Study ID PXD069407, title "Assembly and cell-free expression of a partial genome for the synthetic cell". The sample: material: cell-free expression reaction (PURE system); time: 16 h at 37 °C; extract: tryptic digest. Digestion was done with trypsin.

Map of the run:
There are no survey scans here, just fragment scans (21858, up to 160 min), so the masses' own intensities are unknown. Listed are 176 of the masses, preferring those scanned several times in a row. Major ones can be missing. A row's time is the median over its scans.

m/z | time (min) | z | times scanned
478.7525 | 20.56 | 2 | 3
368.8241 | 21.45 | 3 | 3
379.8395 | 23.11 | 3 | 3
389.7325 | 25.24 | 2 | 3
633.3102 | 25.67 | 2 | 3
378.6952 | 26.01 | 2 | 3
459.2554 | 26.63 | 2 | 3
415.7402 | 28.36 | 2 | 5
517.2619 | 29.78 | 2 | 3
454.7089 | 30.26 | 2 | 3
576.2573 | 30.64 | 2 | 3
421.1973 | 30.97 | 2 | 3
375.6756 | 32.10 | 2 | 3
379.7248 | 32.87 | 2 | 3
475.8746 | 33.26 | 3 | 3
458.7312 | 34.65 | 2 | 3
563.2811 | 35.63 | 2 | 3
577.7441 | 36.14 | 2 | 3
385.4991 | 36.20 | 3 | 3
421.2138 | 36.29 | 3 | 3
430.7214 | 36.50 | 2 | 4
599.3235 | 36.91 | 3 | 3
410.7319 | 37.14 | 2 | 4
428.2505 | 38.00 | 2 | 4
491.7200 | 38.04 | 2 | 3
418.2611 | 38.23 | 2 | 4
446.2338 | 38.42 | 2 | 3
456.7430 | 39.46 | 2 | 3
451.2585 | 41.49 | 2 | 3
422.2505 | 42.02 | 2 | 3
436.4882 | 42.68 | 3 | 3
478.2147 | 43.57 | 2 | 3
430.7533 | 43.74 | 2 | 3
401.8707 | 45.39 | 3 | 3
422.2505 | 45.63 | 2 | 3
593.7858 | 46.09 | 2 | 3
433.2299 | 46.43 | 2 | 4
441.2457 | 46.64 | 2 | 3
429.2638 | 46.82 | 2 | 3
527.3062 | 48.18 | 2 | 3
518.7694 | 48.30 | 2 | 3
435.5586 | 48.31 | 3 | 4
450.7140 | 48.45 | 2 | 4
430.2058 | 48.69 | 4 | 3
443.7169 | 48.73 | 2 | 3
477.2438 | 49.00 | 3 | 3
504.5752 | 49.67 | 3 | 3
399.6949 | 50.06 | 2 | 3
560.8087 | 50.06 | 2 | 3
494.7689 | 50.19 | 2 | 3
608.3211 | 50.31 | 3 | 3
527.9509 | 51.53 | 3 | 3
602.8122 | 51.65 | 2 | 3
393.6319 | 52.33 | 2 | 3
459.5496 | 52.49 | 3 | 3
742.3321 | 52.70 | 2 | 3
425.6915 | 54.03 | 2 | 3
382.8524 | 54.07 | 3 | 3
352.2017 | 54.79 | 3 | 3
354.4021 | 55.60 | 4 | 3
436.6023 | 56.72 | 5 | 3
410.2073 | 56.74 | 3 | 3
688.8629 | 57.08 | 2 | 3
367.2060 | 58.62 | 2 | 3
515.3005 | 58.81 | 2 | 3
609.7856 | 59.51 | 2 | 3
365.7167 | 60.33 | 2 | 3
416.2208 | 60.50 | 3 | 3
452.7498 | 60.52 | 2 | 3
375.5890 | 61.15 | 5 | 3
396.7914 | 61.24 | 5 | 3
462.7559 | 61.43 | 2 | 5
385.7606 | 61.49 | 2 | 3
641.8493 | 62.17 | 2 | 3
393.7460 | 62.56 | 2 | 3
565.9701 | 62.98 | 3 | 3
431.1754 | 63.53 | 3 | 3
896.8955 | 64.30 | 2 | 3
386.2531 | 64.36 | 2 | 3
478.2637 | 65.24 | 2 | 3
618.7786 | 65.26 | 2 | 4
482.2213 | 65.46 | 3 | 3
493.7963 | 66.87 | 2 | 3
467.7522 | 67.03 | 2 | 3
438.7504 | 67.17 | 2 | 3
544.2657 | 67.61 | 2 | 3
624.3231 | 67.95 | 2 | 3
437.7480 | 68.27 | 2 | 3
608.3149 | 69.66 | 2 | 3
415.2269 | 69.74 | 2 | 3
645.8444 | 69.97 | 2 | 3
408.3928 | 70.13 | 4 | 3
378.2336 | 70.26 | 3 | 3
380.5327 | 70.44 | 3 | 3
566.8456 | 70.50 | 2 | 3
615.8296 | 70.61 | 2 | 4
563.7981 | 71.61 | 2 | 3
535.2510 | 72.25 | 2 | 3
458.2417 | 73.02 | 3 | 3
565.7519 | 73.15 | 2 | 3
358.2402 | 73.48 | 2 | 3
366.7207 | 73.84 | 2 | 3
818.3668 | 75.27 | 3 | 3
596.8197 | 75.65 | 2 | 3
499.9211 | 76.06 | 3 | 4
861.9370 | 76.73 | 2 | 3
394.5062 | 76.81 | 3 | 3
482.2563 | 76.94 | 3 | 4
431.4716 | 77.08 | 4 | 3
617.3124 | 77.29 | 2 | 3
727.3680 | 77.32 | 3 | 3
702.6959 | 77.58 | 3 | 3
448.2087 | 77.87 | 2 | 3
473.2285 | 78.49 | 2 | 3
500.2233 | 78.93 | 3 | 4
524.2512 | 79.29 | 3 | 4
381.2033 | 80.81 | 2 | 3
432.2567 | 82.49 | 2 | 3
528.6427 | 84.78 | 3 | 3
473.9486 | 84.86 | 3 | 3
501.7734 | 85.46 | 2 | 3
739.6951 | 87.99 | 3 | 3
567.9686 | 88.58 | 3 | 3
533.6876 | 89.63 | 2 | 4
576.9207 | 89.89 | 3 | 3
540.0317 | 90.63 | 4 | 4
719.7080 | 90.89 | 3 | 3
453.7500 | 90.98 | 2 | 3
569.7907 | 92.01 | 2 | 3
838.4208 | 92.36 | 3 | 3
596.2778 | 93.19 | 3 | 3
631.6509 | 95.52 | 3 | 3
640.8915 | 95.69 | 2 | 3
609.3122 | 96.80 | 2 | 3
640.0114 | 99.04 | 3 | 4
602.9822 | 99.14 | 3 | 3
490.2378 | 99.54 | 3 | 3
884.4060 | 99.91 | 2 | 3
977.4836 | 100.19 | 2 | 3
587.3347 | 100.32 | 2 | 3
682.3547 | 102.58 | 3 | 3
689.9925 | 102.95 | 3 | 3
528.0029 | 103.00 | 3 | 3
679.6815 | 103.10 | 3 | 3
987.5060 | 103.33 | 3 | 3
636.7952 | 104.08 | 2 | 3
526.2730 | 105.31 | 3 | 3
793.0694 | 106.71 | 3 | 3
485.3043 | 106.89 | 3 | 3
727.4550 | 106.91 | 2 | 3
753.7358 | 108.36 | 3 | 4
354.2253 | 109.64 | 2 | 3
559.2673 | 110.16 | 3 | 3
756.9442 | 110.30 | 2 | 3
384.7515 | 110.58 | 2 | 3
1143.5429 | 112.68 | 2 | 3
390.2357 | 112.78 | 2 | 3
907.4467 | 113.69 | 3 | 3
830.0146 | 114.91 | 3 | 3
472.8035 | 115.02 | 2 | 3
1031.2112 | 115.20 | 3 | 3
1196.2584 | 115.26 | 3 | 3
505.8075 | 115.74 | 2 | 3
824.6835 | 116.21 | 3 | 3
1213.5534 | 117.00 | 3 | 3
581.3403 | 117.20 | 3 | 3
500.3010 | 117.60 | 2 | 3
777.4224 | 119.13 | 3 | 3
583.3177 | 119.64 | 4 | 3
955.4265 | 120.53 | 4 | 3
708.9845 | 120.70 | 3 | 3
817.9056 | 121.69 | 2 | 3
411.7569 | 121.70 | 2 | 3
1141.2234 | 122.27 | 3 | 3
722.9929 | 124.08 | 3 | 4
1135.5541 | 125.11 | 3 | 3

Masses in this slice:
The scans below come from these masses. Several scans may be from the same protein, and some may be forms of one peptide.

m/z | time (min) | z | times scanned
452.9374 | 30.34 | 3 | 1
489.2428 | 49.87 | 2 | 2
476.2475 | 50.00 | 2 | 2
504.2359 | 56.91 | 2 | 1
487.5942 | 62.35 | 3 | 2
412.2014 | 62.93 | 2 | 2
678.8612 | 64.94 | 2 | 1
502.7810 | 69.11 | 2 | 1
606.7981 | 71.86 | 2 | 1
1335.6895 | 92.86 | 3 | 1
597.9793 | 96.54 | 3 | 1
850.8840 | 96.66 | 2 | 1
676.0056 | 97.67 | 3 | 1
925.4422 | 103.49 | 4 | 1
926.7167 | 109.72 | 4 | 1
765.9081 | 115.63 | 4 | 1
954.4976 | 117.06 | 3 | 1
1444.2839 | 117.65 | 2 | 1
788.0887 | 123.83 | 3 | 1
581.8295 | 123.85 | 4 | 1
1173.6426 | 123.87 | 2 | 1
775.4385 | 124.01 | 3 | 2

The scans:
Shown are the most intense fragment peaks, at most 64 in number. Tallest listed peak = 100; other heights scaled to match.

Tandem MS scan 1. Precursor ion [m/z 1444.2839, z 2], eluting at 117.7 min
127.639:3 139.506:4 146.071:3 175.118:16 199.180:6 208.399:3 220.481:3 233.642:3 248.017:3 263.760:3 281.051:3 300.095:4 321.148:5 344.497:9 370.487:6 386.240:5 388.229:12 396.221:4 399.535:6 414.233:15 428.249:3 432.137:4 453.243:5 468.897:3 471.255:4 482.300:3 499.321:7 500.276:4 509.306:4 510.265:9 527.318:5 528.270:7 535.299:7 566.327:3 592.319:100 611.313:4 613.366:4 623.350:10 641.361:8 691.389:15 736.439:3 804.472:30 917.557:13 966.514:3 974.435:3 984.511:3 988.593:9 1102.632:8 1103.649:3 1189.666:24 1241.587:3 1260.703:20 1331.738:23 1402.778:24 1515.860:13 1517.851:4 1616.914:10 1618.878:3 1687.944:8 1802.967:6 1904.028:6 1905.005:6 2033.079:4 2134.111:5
Interpreted peaks: y1 at 175.118; y3 at 388.229; y4 at 535.299; y5 at 592.319; y6 at 691.389; y7 at 804.472; y8 at 917.557; y9 at 988.593; y10 at 1102.632; y11 at 1189.666; y12 at 1260.703; y13 at 1331.738; y14 at 1402.778; y15 at 1515.860; y16 at 1616.914; y17 at 1687.944; y18 at 1802.967; y19 at 1904.028; y20 at 2033.079; y21 at 2134.111; b5 at 428.249; b6 at 527.318; b8 at 641.361; b6-H2O at 509.306; b7-H2O at 566.327; b8-H2O at 623.350; b9-H2O at 736.439; b11-H2O at 966.514; a2 at 199.180; a6 at 499.321; a8 at 613.366
Sequence: IIGSGVGGITETDATLAAASNAILVGFNVR
Reliability: firm
Close rivals: none
Source protein: Translation initiation factor IF-2 (infB, P0A706, Escherichia coli)

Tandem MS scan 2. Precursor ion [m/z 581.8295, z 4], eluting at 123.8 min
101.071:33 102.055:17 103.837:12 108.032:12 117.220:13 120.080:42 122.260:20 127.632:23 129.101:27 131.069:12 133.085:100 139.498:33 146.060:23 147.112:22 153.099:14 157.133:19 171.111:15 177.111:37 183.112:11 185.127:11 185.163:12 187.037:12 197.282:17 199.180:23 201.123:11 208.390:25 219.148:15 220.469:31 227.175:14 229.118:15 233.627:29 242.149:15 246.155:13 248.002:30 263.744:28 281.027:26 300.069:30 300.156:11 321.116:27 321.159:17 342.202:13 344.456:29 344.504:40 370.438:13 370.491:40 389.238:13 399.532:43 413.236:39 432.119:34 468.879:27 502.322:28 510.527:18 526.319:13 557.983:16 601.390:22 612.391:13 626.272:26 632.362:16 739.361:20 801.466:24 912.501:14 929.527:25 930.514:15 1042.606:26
Interpreted peaks: y1 at 147.112; y3 at 389.238; y4 at 502.322; y5 at 601.390; y7 at 801.466; y8 at 929.527; y9 at 1042.606; y1-H2O at 129.101; y8-NH3 at 912.501; b7-H2O at 626.272; b8-H2O at 739.361; a2 at 101.071; immonium E at 102.055
Sequence: AGTGIDELLDAILLQAEVLELK
Reliability: good
Close rivals: none
Source protein: Translation initiation factor IF-2 (infB, P0A706, Escherichia coli)

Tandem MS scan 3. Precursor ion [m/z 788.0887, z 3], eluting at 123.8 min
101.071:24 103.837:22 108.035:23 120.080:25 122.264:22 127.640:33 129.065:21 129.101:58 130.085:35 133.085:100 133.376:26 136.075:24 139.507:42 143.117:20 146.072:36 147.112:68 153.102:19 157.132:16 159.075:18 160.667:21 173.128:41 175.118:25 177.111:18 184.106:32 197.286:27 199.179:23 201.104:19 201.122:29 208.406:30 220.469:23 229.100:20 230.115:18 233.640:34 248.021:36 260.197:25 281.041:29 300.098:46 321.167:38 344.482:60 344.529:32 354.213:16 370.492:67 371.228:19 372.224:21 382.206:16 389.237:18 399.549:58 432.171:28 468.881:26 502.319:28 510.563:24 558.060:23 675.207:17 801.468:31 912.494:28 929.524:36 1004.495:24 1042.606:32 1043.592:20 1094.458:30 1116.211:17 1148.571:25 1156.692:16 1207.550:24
Compared with scan 2, the neutral mass is about 37.96 Da heavier. The peaks in common include that scan's y1, y3, y4, y7, y8 and y9.
Interpreted peaks: y1 at 147.112; y2 at 260.197; y3 at 389.237; y4 at 502.319; y7 at 801.468; y8 at 929.524; y9 at 1042.606; b2 at 129.065; b3 at 230.115; b11 at 1094.458; b12 at 1207.550; y1-H2O at 129.101; y1-NH3 at 130.085; y3-H2O at 371.228; y8-NH3 at 912.494; b5-H2O at 382.206; a2 at 101.071
Sequence: AGTGIDELLDAILLQAEVLELK, carrying a potassium ion in place of a proton (+37.956 Da) at an undetermined site
Reliability: good
Close rivals: none
Source protein: Translation initiation factor IF-2 (infB, P0A706, Escherichia coli)

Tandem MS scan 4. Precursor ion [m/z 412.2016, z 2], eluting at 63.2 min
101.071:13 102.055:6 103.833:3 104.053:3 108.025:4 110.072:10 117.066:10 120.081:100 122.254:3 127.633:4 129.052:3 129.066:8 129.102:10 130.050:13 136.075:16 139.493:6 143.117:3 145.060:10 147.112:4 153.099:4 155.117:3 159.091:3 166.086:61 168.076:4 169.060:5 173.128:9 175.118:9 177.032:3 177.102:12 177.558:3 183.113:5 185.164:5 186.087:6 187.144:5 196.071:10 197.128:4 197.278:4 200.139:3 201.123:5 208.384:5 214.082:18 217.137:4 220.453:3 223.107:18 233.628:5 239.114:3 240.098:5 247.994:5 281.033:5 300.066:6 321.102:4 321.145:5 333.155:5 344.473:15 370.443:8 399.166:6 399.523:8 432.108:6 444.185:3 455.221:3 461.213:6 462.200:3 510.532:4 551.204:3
Interpreted peaks: no ion series assigned
Sequence: no peptide assigned

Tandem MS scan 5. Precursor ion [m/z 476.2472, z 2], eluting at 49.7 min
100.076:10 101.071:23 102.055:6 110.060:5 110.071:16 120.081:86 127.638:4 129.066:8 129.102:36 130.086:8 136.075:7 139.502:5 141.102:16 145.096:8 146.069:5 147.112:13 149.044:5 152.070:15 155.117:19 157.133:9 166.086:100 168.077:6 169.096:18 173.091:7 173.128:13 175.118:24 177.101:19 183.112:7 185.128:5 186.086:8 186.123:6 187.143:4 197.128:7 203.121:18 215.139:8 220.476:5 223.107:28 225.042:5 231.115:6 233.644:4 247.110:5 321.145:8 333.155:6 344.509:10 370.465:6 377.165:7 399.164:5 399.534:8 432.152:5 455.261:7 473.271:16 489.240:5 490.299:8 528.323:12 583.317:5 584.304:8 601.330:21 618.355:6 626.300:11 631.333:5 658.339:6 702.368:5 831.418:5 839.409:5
Interpreted peaks: y1 at 166.086; y2 at 223.107; b2 at 186.123; b5 at 473.271; b6 at 601.330; y3-H2O at 333.155; b2-NH3 at 169.096; b5-H2O at 455.261; b6-H2O at 583.317; b6-NH3 at 584.304; immonium Q at 101.071; immonium F at 120.081
Sequence: KGSSLQQGF
Reliability: firm
Close rivals: none
Source protein: Translation initiation factor IF-2 (infB, P0A706, Escherichia coli)

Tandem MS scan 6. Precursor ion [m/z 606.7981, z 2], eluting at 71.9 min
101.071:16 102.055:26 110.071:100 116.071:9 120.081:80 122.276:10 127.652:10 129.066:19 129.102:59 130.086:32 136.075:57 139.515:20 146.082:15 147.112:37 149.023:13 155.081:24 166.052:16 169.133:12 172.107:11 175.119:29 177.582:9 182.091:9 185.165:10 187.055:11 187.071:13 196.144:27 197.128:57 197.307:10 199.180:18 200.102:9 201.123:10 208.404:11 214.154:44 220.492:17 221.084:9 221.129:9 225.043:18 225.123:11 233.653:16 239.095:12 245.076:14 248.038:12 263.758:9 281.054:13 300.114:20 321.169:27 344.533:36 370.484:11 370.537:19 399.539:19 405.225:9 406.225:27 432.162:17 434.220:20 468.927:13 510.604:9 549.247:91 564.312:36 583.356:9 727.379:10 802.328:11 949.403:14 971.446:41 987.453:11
Interpreted peaks: y1 at 147.112; y5 at 564.312; y6 at 727.379; y8 at 971.446; y1-H2O at 129.102; y1-NH3 at 130.086; b2-NH3 at 225.123; b7-H2O at 802.328; b8-H2O at 949.403; a1 at 101.071; a2 at 214.154; immonium E at 102.055; immonium F at 120.081; immonium Y at 136.075
Sequence: QIDEYGNFVK
Reliability: good
Close rivals: none
Source protein: Aspartate--tRNA ligase (aspS, P21889, Escherichia coli)

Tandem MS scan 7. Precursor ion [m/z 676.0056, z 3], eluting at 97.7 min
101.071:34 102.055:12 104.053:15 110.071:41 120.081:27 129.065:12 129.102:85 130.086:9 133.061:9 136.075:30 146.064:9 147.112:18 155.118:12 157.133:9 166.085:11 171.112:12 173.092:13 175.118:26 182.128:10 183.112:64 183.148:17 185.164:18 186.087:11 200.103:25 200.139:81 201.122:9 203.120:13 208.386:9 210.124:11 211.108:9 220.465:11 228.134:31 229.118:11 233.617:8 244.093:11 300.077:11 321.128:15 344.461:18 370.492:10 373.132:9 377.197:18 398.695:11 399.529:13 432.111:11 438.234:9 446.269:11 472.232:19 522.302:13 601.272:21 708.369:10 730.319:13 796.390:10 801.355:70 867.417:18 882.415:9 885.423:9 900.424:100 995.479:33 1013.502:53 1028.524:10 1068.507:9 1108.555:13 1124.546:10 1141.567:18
Interpreted peaks: y1 at 147.112; y4 at 472.232; y5 at 601.272; y6 at 730.319; y7 at 801.355; y8 at 900.424; y10 at 1141.567; b2 at 228.134; b8 at 885.423; y1-H2O at 129.102; y1-NH3 at 130.086; y8-H2O at 882.415; y10-NH3 at 1124.546; b2-H2O at 210.124; b2-NH3 at 211.108; b4-H2O at 438.234; b7-H2O at 796.390; b8-H2O at 867.417; b9-H2O at 995.479; b10-H2O at 1108.555; a1 at 101.071; a2 at 200.139; p²⁺ at 1013.502; int VA at 171.112; int TA at 173.092; int AQ at 200.103; int ID-CO at 201.122; int ID at 229.118; int DQ at 244.093; int DQE at 373.132; immonium E at 102.055; immonium M at 104.053; immonium H at 110.071
Sequence: QVIDQETAQLVAEEMGHK
Reliability: firm
Close rivals: none
Source protein: Translation initiation factor IF-2 (infB, P0A706, Escherichia coli)

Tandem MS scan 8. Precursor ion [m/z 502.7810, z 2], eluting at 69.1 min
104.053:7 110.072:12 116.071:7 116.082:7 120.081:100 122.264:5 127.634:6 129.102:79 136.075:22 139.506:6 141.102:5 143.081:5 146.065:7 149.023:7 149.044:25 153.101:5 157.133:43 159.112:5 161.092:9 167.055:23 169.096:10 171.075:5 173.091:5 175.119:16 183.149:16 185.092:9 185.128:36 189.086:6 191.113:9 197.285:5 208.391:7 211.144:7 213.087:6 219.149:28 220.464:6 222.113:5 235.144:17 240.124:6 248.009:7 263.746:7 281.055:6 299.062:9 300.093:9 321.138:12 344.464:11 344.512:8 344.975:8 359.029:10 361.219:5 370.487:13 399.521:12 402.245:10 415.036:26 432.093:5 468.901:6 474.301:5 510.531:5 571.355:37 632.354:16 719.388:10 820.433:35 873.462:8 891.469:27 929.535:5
Interpreted peaks: y1 at 175.119; y4 at 402.245; y7 at 719.388; y8 at 820.433; y9 at 891.469; b2 at 185.128; y9-H2O at 873.462; a2 at 157.133; immonium M at 104.053
Sequence: LATAVM[Oxidation]LGGR
Reliability: fair
Close rivals: none
Source protein: Carbamoyl phosphate synthase large chain (carB, A0A643CL85, Anaplasma marginale), if the peptide is right

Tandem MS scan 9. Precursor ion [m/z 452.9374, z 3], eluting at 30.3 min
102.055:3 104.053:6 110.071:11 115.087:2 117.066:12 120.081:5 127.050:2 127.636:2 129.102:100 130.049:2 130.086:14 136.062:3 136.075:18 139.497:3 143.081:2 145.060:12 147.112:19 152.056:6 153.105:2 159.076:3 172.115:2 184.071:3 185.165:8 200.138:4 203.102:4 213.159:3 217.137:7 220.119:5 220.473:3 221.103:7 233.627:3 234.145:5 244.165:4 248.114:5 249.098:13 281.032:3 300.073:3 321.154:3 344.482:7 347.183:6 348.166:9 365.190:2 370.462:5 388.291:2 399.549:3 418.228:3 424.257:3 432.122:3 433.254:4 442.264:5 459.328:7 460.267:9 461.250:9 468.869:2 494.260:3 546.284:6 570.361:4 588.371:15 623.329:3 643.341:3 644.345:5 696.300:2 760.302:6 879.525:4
Interpreted peaks: y1 at 147.112; y3 at 388.291; y4 at 459.328; y5 at 588.371; y7 at 879.525; b3 at 365.190; y1-H2O at 129.102; y1-NH3 at 130.086; y5-H2O at 570.361; b2-H2O at 248.114; b2-NH3 at 249.098; b3-H2O at 347.183; b3-NH3 at 348.166; b4-H2O at 460.267; b4-NH3 at 461.250; b5-H2O at 623.329; int EAKI at 442.264; immonium E at 102.055; immonium H at 110.071; immonium Y at 136.075
Sequence: QHVIYKEAKIK
Reliability: firm
Close rivals: none
Source protein: Large ribosomal subunit protein bL33 (rpmG, P0A7P1, Escherichia coli)

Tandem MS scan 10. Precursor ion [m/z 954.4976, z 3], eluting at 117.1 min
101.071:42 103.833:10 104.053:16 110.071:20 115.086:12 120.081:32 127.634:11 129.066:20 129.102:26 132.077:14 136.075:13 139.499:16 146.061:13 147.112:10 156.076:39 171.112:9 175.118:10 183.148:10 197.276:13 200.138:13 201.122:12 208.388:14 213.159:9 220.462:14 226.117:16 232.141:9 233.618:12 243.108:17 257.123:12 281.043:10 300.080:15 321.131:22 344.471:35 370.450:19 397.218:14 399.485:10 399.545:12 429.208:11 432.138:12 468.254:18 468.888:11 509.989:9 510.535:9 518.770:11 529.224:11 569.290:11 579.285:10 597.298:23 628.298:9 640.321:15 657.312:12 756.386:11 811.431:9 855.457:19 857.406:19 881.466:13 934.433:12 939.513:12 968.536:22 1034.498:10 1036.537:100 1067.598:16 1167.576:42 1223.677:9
Interpreted peaks: y1 at 156.076; y3 at 397.218; y4 at 468.254; y5 at 597.298; y7 at 811.431; y9 at 1036.537; y9²⁺ at 518.770; y10 at 1167.576; b2 at 129.066; b3 at 257.123; b5 at 429.208; b7 at 657.312; b8 at 756.386; b9 at 855.457; b10 at 968.536; b11 at 1067.598; y4-NH3²⁺ at 226.117; y5-H2O at 579.285; a2 at 101.071; int VA at 171.112; int IV at 213.159; int PQTIE at 569.290; immonium M at 104.053; immonium H at 110.071
Sequence: GAQATDIVVLVVAADDGVMPQTIEAIQH
Reliability: firm
Close rivals: none
Source protein: Translation initiation factor IF-2 (infB, P0A706, Escherichia coli)

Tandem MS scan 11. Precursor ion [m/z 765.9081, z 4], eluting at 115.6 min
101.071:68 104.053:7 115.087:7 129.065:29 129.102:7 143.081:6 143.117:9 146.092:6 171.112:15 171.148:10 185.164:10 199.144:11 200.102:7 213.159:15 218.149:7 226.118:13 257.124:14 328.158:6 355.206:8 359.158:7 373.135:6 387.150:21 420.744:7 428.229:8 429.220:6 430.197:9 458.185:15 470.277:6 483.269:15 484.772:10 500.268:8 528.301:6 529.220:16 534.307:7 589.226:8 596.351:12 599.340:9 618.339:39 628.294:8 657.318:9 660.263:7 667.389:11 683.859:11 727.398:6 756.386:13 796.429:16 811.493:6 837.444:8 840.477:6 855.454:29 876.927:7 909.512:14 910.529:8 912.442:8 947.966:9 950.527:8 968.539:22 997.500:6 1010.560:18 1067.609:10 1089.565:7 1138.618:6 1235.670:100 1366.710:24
Relative to scan 10, this peptide measures about 199.13 Da heavier. Shared peaks include that scan's b2, b3, b7, b8, b9, b10 and b11. Moved by the same mass: scan 10's y1 to 355.206 (y3 here), y3 to 596.351 (y5 here), y4 to 667.389 (y6 here), y5 to 796.429 (y7 here), y7 to 1010.560 (y9 here).
Interpreted peaks: y2 at 218.149; y3 at 355.206; y4 at 483.269; y5 at 596.351; y6 at 667.389; y7 at 796.429; y8 at 909.512; y9 at 1010.560; y10 at 1138.618; y11 at 1235.670; y11²⁺ at 618.339; y12 at 1366.710; y12²⁺ at 683.859; y16²⁺ at 876.927; y17²⁺ at 912.442; y18²⁺ at 947.966; y19²⁺ at 997.500; b2 at 129.065; b3 at 257.124; b4 at 328.158; b7 at 657.318; b8 at 756.386; b9 at 855.454; b10 at 968.539; b11 at 1067.609; y1-H2O at 129.102; b9-H2O at 837.444; b10-H2O at 950.527; a2 at 101.071; int AA-CO at 115.087; int AA at 143.081; int VA-CO at 143.117; int VA at 171.112; int VV-CO at 171.148; int IV-CO at 185.164; int VV at 199.144; int AQ at 200.102; int IV at 213.159; int PQ at 226.118; int AADD at 373.135; int DDGV at 387.150; immonium M at 104.053
Sequence: GAQATDIVVLVVAADDGVMPQTIEAIQHAK
Reliability: firm
Close rivals: none
Source protein: Translation initiation factor IF-2 (infB, P0A706, Escherichia coli)

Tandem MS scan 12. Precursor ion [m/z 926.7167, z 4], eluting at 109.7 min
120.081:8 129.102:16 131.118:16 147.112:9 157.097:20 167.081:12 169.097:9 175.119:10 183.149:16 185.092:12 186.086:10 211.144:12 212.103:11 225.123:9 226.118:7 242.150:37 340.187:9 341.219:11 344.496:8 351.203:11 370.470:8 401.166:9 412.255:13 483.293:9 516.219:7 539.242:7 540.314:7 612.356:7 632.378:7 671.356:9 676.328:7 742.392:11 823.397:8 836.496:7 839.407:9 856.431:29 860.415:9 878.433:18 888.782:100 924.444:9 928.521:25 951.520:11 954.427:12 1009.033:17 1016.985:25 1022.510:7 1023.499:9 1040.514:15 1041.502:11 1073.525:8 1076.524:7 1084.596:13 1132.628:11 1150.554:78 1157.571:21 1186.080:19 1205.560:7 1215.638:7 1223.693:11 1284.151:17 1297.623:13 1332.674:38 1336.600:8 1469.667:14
Interpreted peaks: y1 at 175.119; y7 at 823.397; y8 at 954.427; y10 at 1150.554; y11 at 1297.623; y13 at 1469.667; immonium F at 120.081
Sequence: EVM[Oxidation]EALVRHLWLEVKGVDLGDFPVMTFAEAER isolated at M+1
Reliability: tentative
Close rivals: EVMEALVRHLW[Oxidation]LEVKGVDLGDFPVMTFAEAER isolated at M+1, speculative
Source protein: Aspartate--tRNA ligase (aspS, P21889, Escherichia coli), if the peptide is right

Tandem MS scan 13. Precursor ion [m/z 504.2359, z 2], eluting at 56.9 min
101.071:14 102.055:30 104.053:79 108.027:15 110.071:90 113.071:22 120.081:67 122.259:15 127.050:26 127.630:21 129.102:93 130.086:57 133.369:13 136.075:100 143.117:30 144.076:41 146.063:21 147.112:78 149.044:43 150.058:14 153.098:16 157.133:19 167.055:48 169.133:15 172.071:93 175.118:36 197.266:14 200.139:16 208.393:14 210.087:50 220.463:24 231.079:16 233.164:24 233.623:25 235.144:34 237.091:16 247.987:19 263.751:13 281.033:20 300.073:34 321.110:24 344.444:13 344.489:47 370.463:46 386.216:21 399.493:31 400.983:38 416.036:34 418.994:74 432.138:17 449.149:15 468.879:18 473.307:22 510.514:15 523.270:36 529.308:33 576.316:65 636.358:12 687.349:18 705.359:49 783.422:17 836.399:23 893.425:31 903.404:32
Interpreted peaks: y1 at 147.112; y5 at 473.307; y6 at 576.316; y7 at 705.359; y8 at 836.399; y9 at 893.425; b2 at 172.071; y1-H2O at 129.102; y1-NH3 at 130.086; y7-H2O at 687.349; a2 at 144.076; immonium E at 102.055; immonium M at 104.053
Sequence: NGMECGIGVK
Reliability: firm
Close rivals: none
Source protein: Translation initiation factor IF-2 (infB, P0A706, Escherichia coli)

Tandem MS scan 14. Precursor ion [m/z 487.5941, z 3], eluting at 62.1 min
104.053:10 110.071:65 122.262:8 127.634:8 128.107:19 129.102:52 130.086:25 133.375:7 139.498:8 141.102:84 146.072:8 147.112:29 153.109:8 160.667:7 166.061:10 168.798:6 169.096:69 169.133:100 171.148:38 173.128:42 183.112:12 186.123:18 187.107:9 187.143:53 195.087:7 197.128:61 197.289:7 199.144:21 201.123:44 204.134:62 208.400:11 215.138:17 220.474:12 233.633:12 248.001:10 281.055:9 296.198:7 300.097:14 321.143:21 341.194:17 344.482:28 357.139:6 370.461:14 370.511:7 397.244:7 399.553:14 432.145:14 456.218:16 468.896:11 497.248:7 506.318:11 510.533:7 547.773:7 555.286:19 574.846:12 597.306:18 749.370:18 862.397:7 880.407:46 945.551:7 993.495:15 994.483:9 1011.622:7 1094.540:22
Interpreted peaks: y1 at 147.112; y2 at 204.134; y3 at 341.194; y4 at 456.218; y5 at 555.286; y7 at 749.370; y8 at 880.407; y9 at 993.495; y9²⁺ at 497.248; y10 at 1094.540; y10²⁺ at 547.773; y11²⁺ at 597.306; b2 at 169.096; y1-H2O at 129.102; y1-NH3 at 130.086; y2-H2O at 186.123; y2-NH3 at 187.107; y8-H2O at 862.397; a2 at 141.102; int PV-CO at 169.133; int VV-CO at 171.148; int VT-CO at 173.128; int VT-H2O at 183.112; int TI-CO at 187.143; int GH at 195.087; int PV at 197.128; int VV at 199.144; int VT at 201.123; int TI at 215.138; int PVV at 296.198; int PVVT at 397.244; immonium M at 104.053; immonium H at 110.071
Sequence: APVVTIMGHVDHGK
Reliability: firm
Close rivals: none
Source protein: Translation initiation factor IF-2 (infB, P0A706, Escherichia coli)

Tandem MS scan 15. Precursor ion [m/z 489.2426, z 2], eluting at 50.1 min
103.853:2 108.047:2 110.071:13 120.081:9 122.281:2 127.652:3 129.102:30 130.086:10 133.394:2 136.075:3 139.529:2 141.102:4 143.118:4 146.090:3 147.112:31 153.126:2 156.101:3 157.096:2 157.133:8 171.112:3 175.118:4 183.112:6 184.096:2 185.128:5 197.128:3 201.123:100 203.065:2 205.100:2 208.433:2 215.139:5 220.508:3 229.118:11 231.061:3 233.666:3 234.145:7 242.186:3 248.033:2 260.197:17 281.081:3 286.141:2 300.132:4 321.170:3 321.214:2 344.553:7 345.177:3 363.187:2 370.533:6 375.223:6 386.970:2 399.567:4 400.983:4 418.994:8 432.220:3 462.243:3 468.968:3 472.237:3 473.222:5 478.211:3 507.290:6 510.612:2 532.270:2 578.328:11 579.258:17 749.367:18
Interpreted peaks: y1 at 147.112; y2 at 234.145; y3 at 363.187; y4 at 478.211; y5 at 579.258; y7 at 749.367; b2 at 229.118; b3 at 286.141; y1-H2O at 129.102; y1-NH3 at 130.086; y3-H2O at 345.177; a2 at 201.123; int LG-CO at 143.118; int LG at 171.112; int LT-H2O at 197.128; int LT at 215.139
Sequence: DLGLTDESK
Reliability: firm
Close rivals: none
Source protein: Aspartate--tRNA ligase (aspS, P21889, Escherichia coli)

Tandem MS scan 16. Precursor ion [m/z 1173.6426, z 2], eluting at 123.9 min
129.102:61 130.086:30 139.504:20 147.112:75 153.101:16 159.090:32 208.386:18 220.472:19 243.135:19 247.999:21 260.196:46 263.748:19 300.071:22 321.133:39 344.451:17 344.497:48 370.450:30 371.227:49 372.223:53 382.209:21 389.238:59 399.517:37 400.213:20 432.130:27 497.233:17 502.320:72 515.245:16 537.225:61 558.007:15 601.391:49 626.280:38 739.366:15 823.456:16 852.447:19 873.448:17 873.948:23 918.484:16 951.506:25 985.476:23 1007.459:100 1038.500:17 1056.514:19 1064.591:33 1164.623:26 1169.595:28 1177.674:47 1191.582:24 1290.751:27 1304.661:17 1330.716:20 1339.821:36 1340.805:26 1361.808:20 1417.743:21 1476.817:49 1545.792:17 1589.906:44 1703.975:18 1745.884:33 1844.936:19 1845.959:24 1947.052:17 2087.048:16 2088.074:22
Interpreted peaks: no ion series assigned
Sequence: no peptide assigned

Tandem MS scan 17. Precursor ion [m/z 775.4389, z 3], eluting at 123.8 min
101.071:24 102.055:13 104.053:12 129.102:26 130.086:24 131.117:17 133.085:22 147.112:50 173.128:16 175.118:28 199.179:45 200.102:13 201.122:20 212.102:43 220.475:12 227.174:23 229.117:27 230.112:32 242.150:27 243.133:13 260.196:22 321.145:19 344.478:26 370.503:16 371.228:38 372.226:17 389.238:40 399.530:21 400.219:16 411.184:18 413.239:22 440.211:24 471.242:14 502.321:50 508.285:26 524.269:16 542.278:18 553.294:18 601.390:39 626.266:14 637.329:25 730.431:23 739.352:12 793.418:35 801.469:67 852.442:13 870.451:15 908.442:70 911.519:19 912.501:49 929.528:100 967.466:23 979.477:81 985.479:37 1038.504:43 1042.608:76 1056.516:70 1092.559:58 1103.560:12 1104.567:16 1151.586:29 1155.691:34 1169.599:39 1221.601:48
Same neutral mass as scan 2, at another charge and at about the same time. The peaks in common include that scan's y1, y3, y4, y5, y7, y8 and y9.
Interpreted peaks: y1 at 147.112; y2 at 260.196; y3 at 389.238; y4 at 502.321; y5 at 601.390; y6 at 730.431; y7 at 801.469; y8 at 929.528; y9 at 1042.608; y10 at 1155.691; b3 at 230.112; b5 at 400.219; b9 at 870.451; b10 at 985.479; b11 at 1056.516; b12 at 1169.599; y1-H2O at 129.102; y1-NH3 at 130.086; y3-H2O at 371.228; y8-H2O at 911.519; y8-NH3 at 912.501; b3-H2O at 212.102; b8-H2O at 739.352; b9-H2O at 852.442; b10-H2O at 967.466; b11-H2O at 1038.504; b12-H2O at 1151.586; a2 at 101.071; int LL-CO at 199.179; int QA at 200.102; int ID-CO at 201.122; int LL at 227.174; int ID at 229.117; int LQ at 242.150; int EL at 243.133; int LLDA at 413.239; int IDEL at 471.242; immonium E at 102.055
Sequence: AGTGIDELLDAILLQAEVLELK
Reliability: firm
Close rivals: none
Source protein: Translation initiation factor IF-2 (infB, P0A706, Escherichia coli)
Looks chimeric with: GATVELADGVEGYLR [z=2] - y1 at 175.118; y4 at 508.285; y5 at 637.329; y7 at 793.418; y8 at 908.442; y9 at 979.477; y10 at 1092.559; y11 at 1221.601

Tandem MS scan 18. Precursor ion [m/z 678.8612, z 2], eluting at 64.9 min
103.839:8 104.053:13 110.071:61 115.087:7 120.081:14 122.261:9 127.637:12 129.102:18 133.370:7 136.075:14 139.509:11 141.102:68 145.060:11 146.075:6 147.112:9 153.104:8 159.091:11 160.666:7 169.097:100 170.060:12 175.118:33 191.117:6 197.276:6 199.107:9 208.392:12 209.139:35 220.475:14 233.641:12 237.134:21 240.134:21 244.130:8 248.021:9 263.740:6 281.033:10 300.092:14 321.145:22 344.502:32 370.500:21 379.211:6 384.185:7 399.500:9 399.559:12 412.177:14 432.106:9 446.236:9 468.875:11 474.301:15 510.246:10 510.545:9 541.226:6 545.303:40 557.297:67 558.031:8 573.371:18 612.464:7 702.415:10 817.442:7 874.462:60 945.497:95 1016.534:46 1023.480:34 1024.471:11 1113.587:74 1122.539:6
Interpreted peaks: y1 at 175.118; y4 at 474.301; y5 at 573.371; y6 at 702.415; y7 at 817.442; y8 at 874.462; y9 at 945.497; y10 at 1016.534; y11 at 1113.587; y11²⁺ at 557.297; b2 at 145.060; b3 at 244.130; int PAA at 240.134; int PAAGDE at 541.226
Sequence: SGVPAAGDEVTVVR
Reliability: firm
Close rivals: none
Source protein: Translation initiation factor IF-2 (infB, P0A706, Escherichia coli)

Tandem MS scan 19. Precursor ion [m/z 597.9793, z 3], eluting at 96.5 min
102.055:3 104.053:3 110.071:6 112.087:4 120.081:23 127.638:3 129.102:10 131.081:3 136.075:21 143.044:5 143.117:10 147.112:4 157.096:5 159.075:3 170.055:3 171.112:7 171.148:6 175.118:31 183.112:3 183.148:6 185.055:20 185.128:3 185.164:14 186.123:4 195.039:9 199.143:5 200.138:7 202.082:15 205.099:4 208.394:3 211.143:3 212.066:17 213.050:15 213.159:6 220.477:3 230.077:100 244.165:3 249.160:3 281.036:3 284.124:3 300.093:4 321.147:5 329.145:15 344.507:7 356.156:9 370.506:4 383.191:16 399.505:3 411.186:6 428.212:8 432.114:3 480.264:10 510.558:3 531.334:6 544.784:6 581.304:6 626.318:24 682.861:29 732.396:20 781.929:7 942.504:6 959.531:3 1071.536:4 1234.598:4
Interpreted peaks: y1 at 175.118; y4 at 531.334; y8 at 959.531; y8²⁺ at 480.264; y9²⁺ at 544.784; y10²⁺ at 626.318; y11²⁺ at 682.861; y12²⁺ at 732.396; y13²⁺ at 781.929; b2 at 230.077; b3 at 329.145; b4 at 428.212; y8-NH3 at 942.504; y9-NH3 at 1071.536; y10-NH3 at 1234.598; b2-H2O at 212.066; b2-NH3 at 213.050; b4-NH3 at 411.186; a2 at 202.082; int VV-CO at 171.148; int VI-CO at 185.164; int VV at 199.143; int VI at 213.159; immonium E at 102.055; immonium R-NH3 at 112.087; immonium Y at 136.075
Sequence: DNVVIYEGELESLRR
Reliability: firm
Close rivals: none
Source protein: Translation initiation factor IF-2 (infB, P0A706, Escherichia coli)

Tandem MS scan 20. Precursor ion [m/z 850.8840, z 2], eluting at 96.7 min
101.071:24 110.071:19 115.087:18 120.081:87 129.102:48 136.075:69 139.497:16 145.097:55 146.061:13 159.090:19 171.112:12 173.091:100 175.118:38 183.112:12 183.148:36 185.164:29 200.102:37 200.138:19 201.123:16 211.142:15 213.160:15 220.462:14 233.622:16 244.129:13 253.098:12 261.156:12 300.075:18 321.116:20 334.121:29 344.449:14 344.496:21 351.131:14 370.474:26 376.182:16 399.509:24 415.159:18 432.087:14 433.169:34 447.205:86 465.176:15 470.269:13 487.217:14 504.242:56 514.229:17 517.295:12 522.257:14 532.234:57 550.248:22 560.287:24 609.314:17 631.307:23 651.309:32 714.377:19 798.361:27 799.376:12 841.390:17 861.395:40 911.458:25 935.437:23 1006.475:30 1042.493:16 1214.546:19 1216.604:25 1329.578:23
Interpreted peaks: y2 at 261.156; y3 at 376.182; y5 at 504.242; y6 at 651.309; y8 at 911.458; y9 at 1042.493; y11 at 1214.546; y12 at 1329.578; b2 at 173.091; b3 at 244.129; b5 at 487.217; y1-H2O at 129.102; a2 at 145.097; immonium Q at 101.071; immonium F at 120.081
Sequence: TAAQDGDMIFFGADNK
Reliability: firm
Close rivals: none
Source protein: Aspartate--tRNA ligase (aspS, P21889, Escherichia coli)

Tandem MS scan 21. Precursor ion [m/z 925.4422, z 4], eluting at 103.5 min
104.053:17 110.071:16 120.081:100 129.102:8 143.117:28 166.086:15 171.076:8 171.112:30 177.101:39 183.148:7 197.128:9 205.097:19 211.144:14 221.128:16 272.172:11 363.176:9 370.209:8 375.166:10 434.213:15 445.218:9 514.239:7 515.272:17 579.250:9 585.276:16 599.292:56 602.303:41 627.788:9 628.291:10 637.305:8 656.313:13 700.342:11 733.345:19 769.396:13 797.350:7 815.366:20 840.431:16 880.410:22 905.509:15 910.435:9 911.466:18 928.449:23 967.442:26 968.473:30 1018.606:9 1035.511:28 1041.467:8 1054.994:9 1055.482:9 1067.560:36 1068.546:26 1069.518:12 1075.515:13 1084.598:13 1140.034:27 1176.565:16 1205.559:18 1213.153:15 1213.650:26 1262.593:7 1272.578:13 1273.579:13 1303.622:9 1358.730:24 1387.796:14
Interpreted peaks: y1 at 166.086; y4 at 445.218; y6 at 599.292; y7 at 700.342; y8 at 815.366; y9 at 928.449; y10 at 1075.515; y11 at 1176.565; b2 at 171.112; b23²⁺ at 1140.034; b24²⁺ at 1205.559; y8-H2O at 797.350; y9-H2O at 910.435; b13-H2O²⁺ at 602.303; b26-H2O²⁺ at 1303.622; a2 at 143.117; int PGHA at 363.176; int PGHAA at 434.213; immonium M at 104.053; immonium H at 110.071; immonium F at 120.081
Sequence: VASGEAGGITQHIGAYHVETENGMITFLDTPGHAAF
Reliability: good
Close rivals: none
Source protein: Translation initiation factor IF-2 (infB, P0A706, Escherichia coli)

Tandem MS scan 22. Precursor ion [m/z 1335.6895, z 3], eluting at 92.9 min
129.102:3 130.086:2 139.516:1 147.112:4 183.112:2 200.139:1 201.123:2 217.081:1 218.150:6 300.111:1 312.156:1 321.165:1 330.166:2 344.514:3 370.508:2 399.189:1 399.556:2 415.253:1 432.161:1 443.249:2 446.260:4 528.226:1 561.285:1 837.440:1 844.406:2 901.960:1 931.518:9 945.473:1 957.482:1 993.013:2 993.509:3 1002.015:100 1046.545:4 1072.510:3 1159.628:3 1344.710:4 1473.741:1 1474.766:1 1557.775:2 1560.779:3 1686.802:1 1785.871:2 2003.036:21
Interpreted peaks: no ion series assigned
Sequence: unidentified

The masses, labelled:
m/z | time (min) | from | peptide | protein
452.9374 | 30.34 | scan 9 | QHVIYKEAKIK | rpmG
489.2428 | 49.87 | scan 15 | DLGLTDESK | aspS
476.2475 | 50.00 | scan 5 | KGSSLQQGF | infB
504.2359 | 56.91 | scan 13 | NGMECGIGVK | infB
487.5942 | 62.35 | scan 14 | APVVTIMGHVDHGK | infB
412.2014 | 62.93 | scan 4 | unlabelled | -
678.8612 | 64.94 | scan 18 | SGVPAAGDEVTVVR | infB
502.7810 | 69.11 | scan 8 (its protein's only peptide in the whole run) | LATAVM[Oxidation]LGGR (uncertain) | carB, if the peptide is right (rests on one peptide)
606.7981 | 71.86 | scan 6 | QIDEYGNFVK | aspS
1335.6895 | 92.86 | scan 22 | unlabelled | -
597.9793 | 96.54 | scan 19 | DNVVIYEGELESLRR | infB
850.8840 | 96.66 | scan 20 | TAAQDGDMIFFGADNK | aspS
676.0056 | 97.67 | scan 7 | QVIDQETAQLVAEEMGHK | infB
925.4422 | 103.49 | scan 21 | VASGEAGGITQHIGAYHVETENGMITFLDTPGHAAF | infB
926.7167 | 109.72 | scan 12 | EVM[Oxidation]EALVRHLWLEVKGVDLGDFPVMTFAEAER isolated at M+1 (only a guess) | aspS, if the peptide is right
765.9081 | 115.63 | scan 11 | GAQATDIVVLVVAADDGVMPQTIEAIQHAK | infB
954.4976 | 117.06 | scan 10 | GAQATDIVVLVVAADDGVMPQTIEAIQH | infB
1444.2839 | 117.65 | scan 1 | IIGSGVGGITETDATLAAASNAILVGFNVR | infB
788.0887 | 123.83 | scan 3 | AGTGIDELLDAILLQAEVLELK + a potassium ion in place of a proton (+37.956 Da) (site open) | infB
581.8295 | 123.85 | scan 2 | AGTGIDELLDAILLQAEVLELK | infB
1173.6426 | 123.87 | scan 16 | unlabelled | -
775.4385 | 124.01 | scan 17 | AGTGIDELLDAILLQAEVLELK | infB

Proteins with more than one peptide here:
- Scans 1, 2, 3, 5, 7, 10, 11, 13, 14, 17, 18, 19 and 21: 11 peptides of Translation initiation factor IF-2 (infB, P0A706, Escherichia coli). These scans cover residues 291-299, 347-364, 391-404, 416-451, 458-487, 537-558, 632-645, 720-749, 833-847 and 857-866 of its 890 residues.
- Scans 6, 15 and 20: 3 peptides of Aspartate--tRNA ligase (aspS, P21889, Escherichia coli). These scans cover residues 333-342, 384-399 and 416-424 of its 590 residues. Scan 12 may belong here too.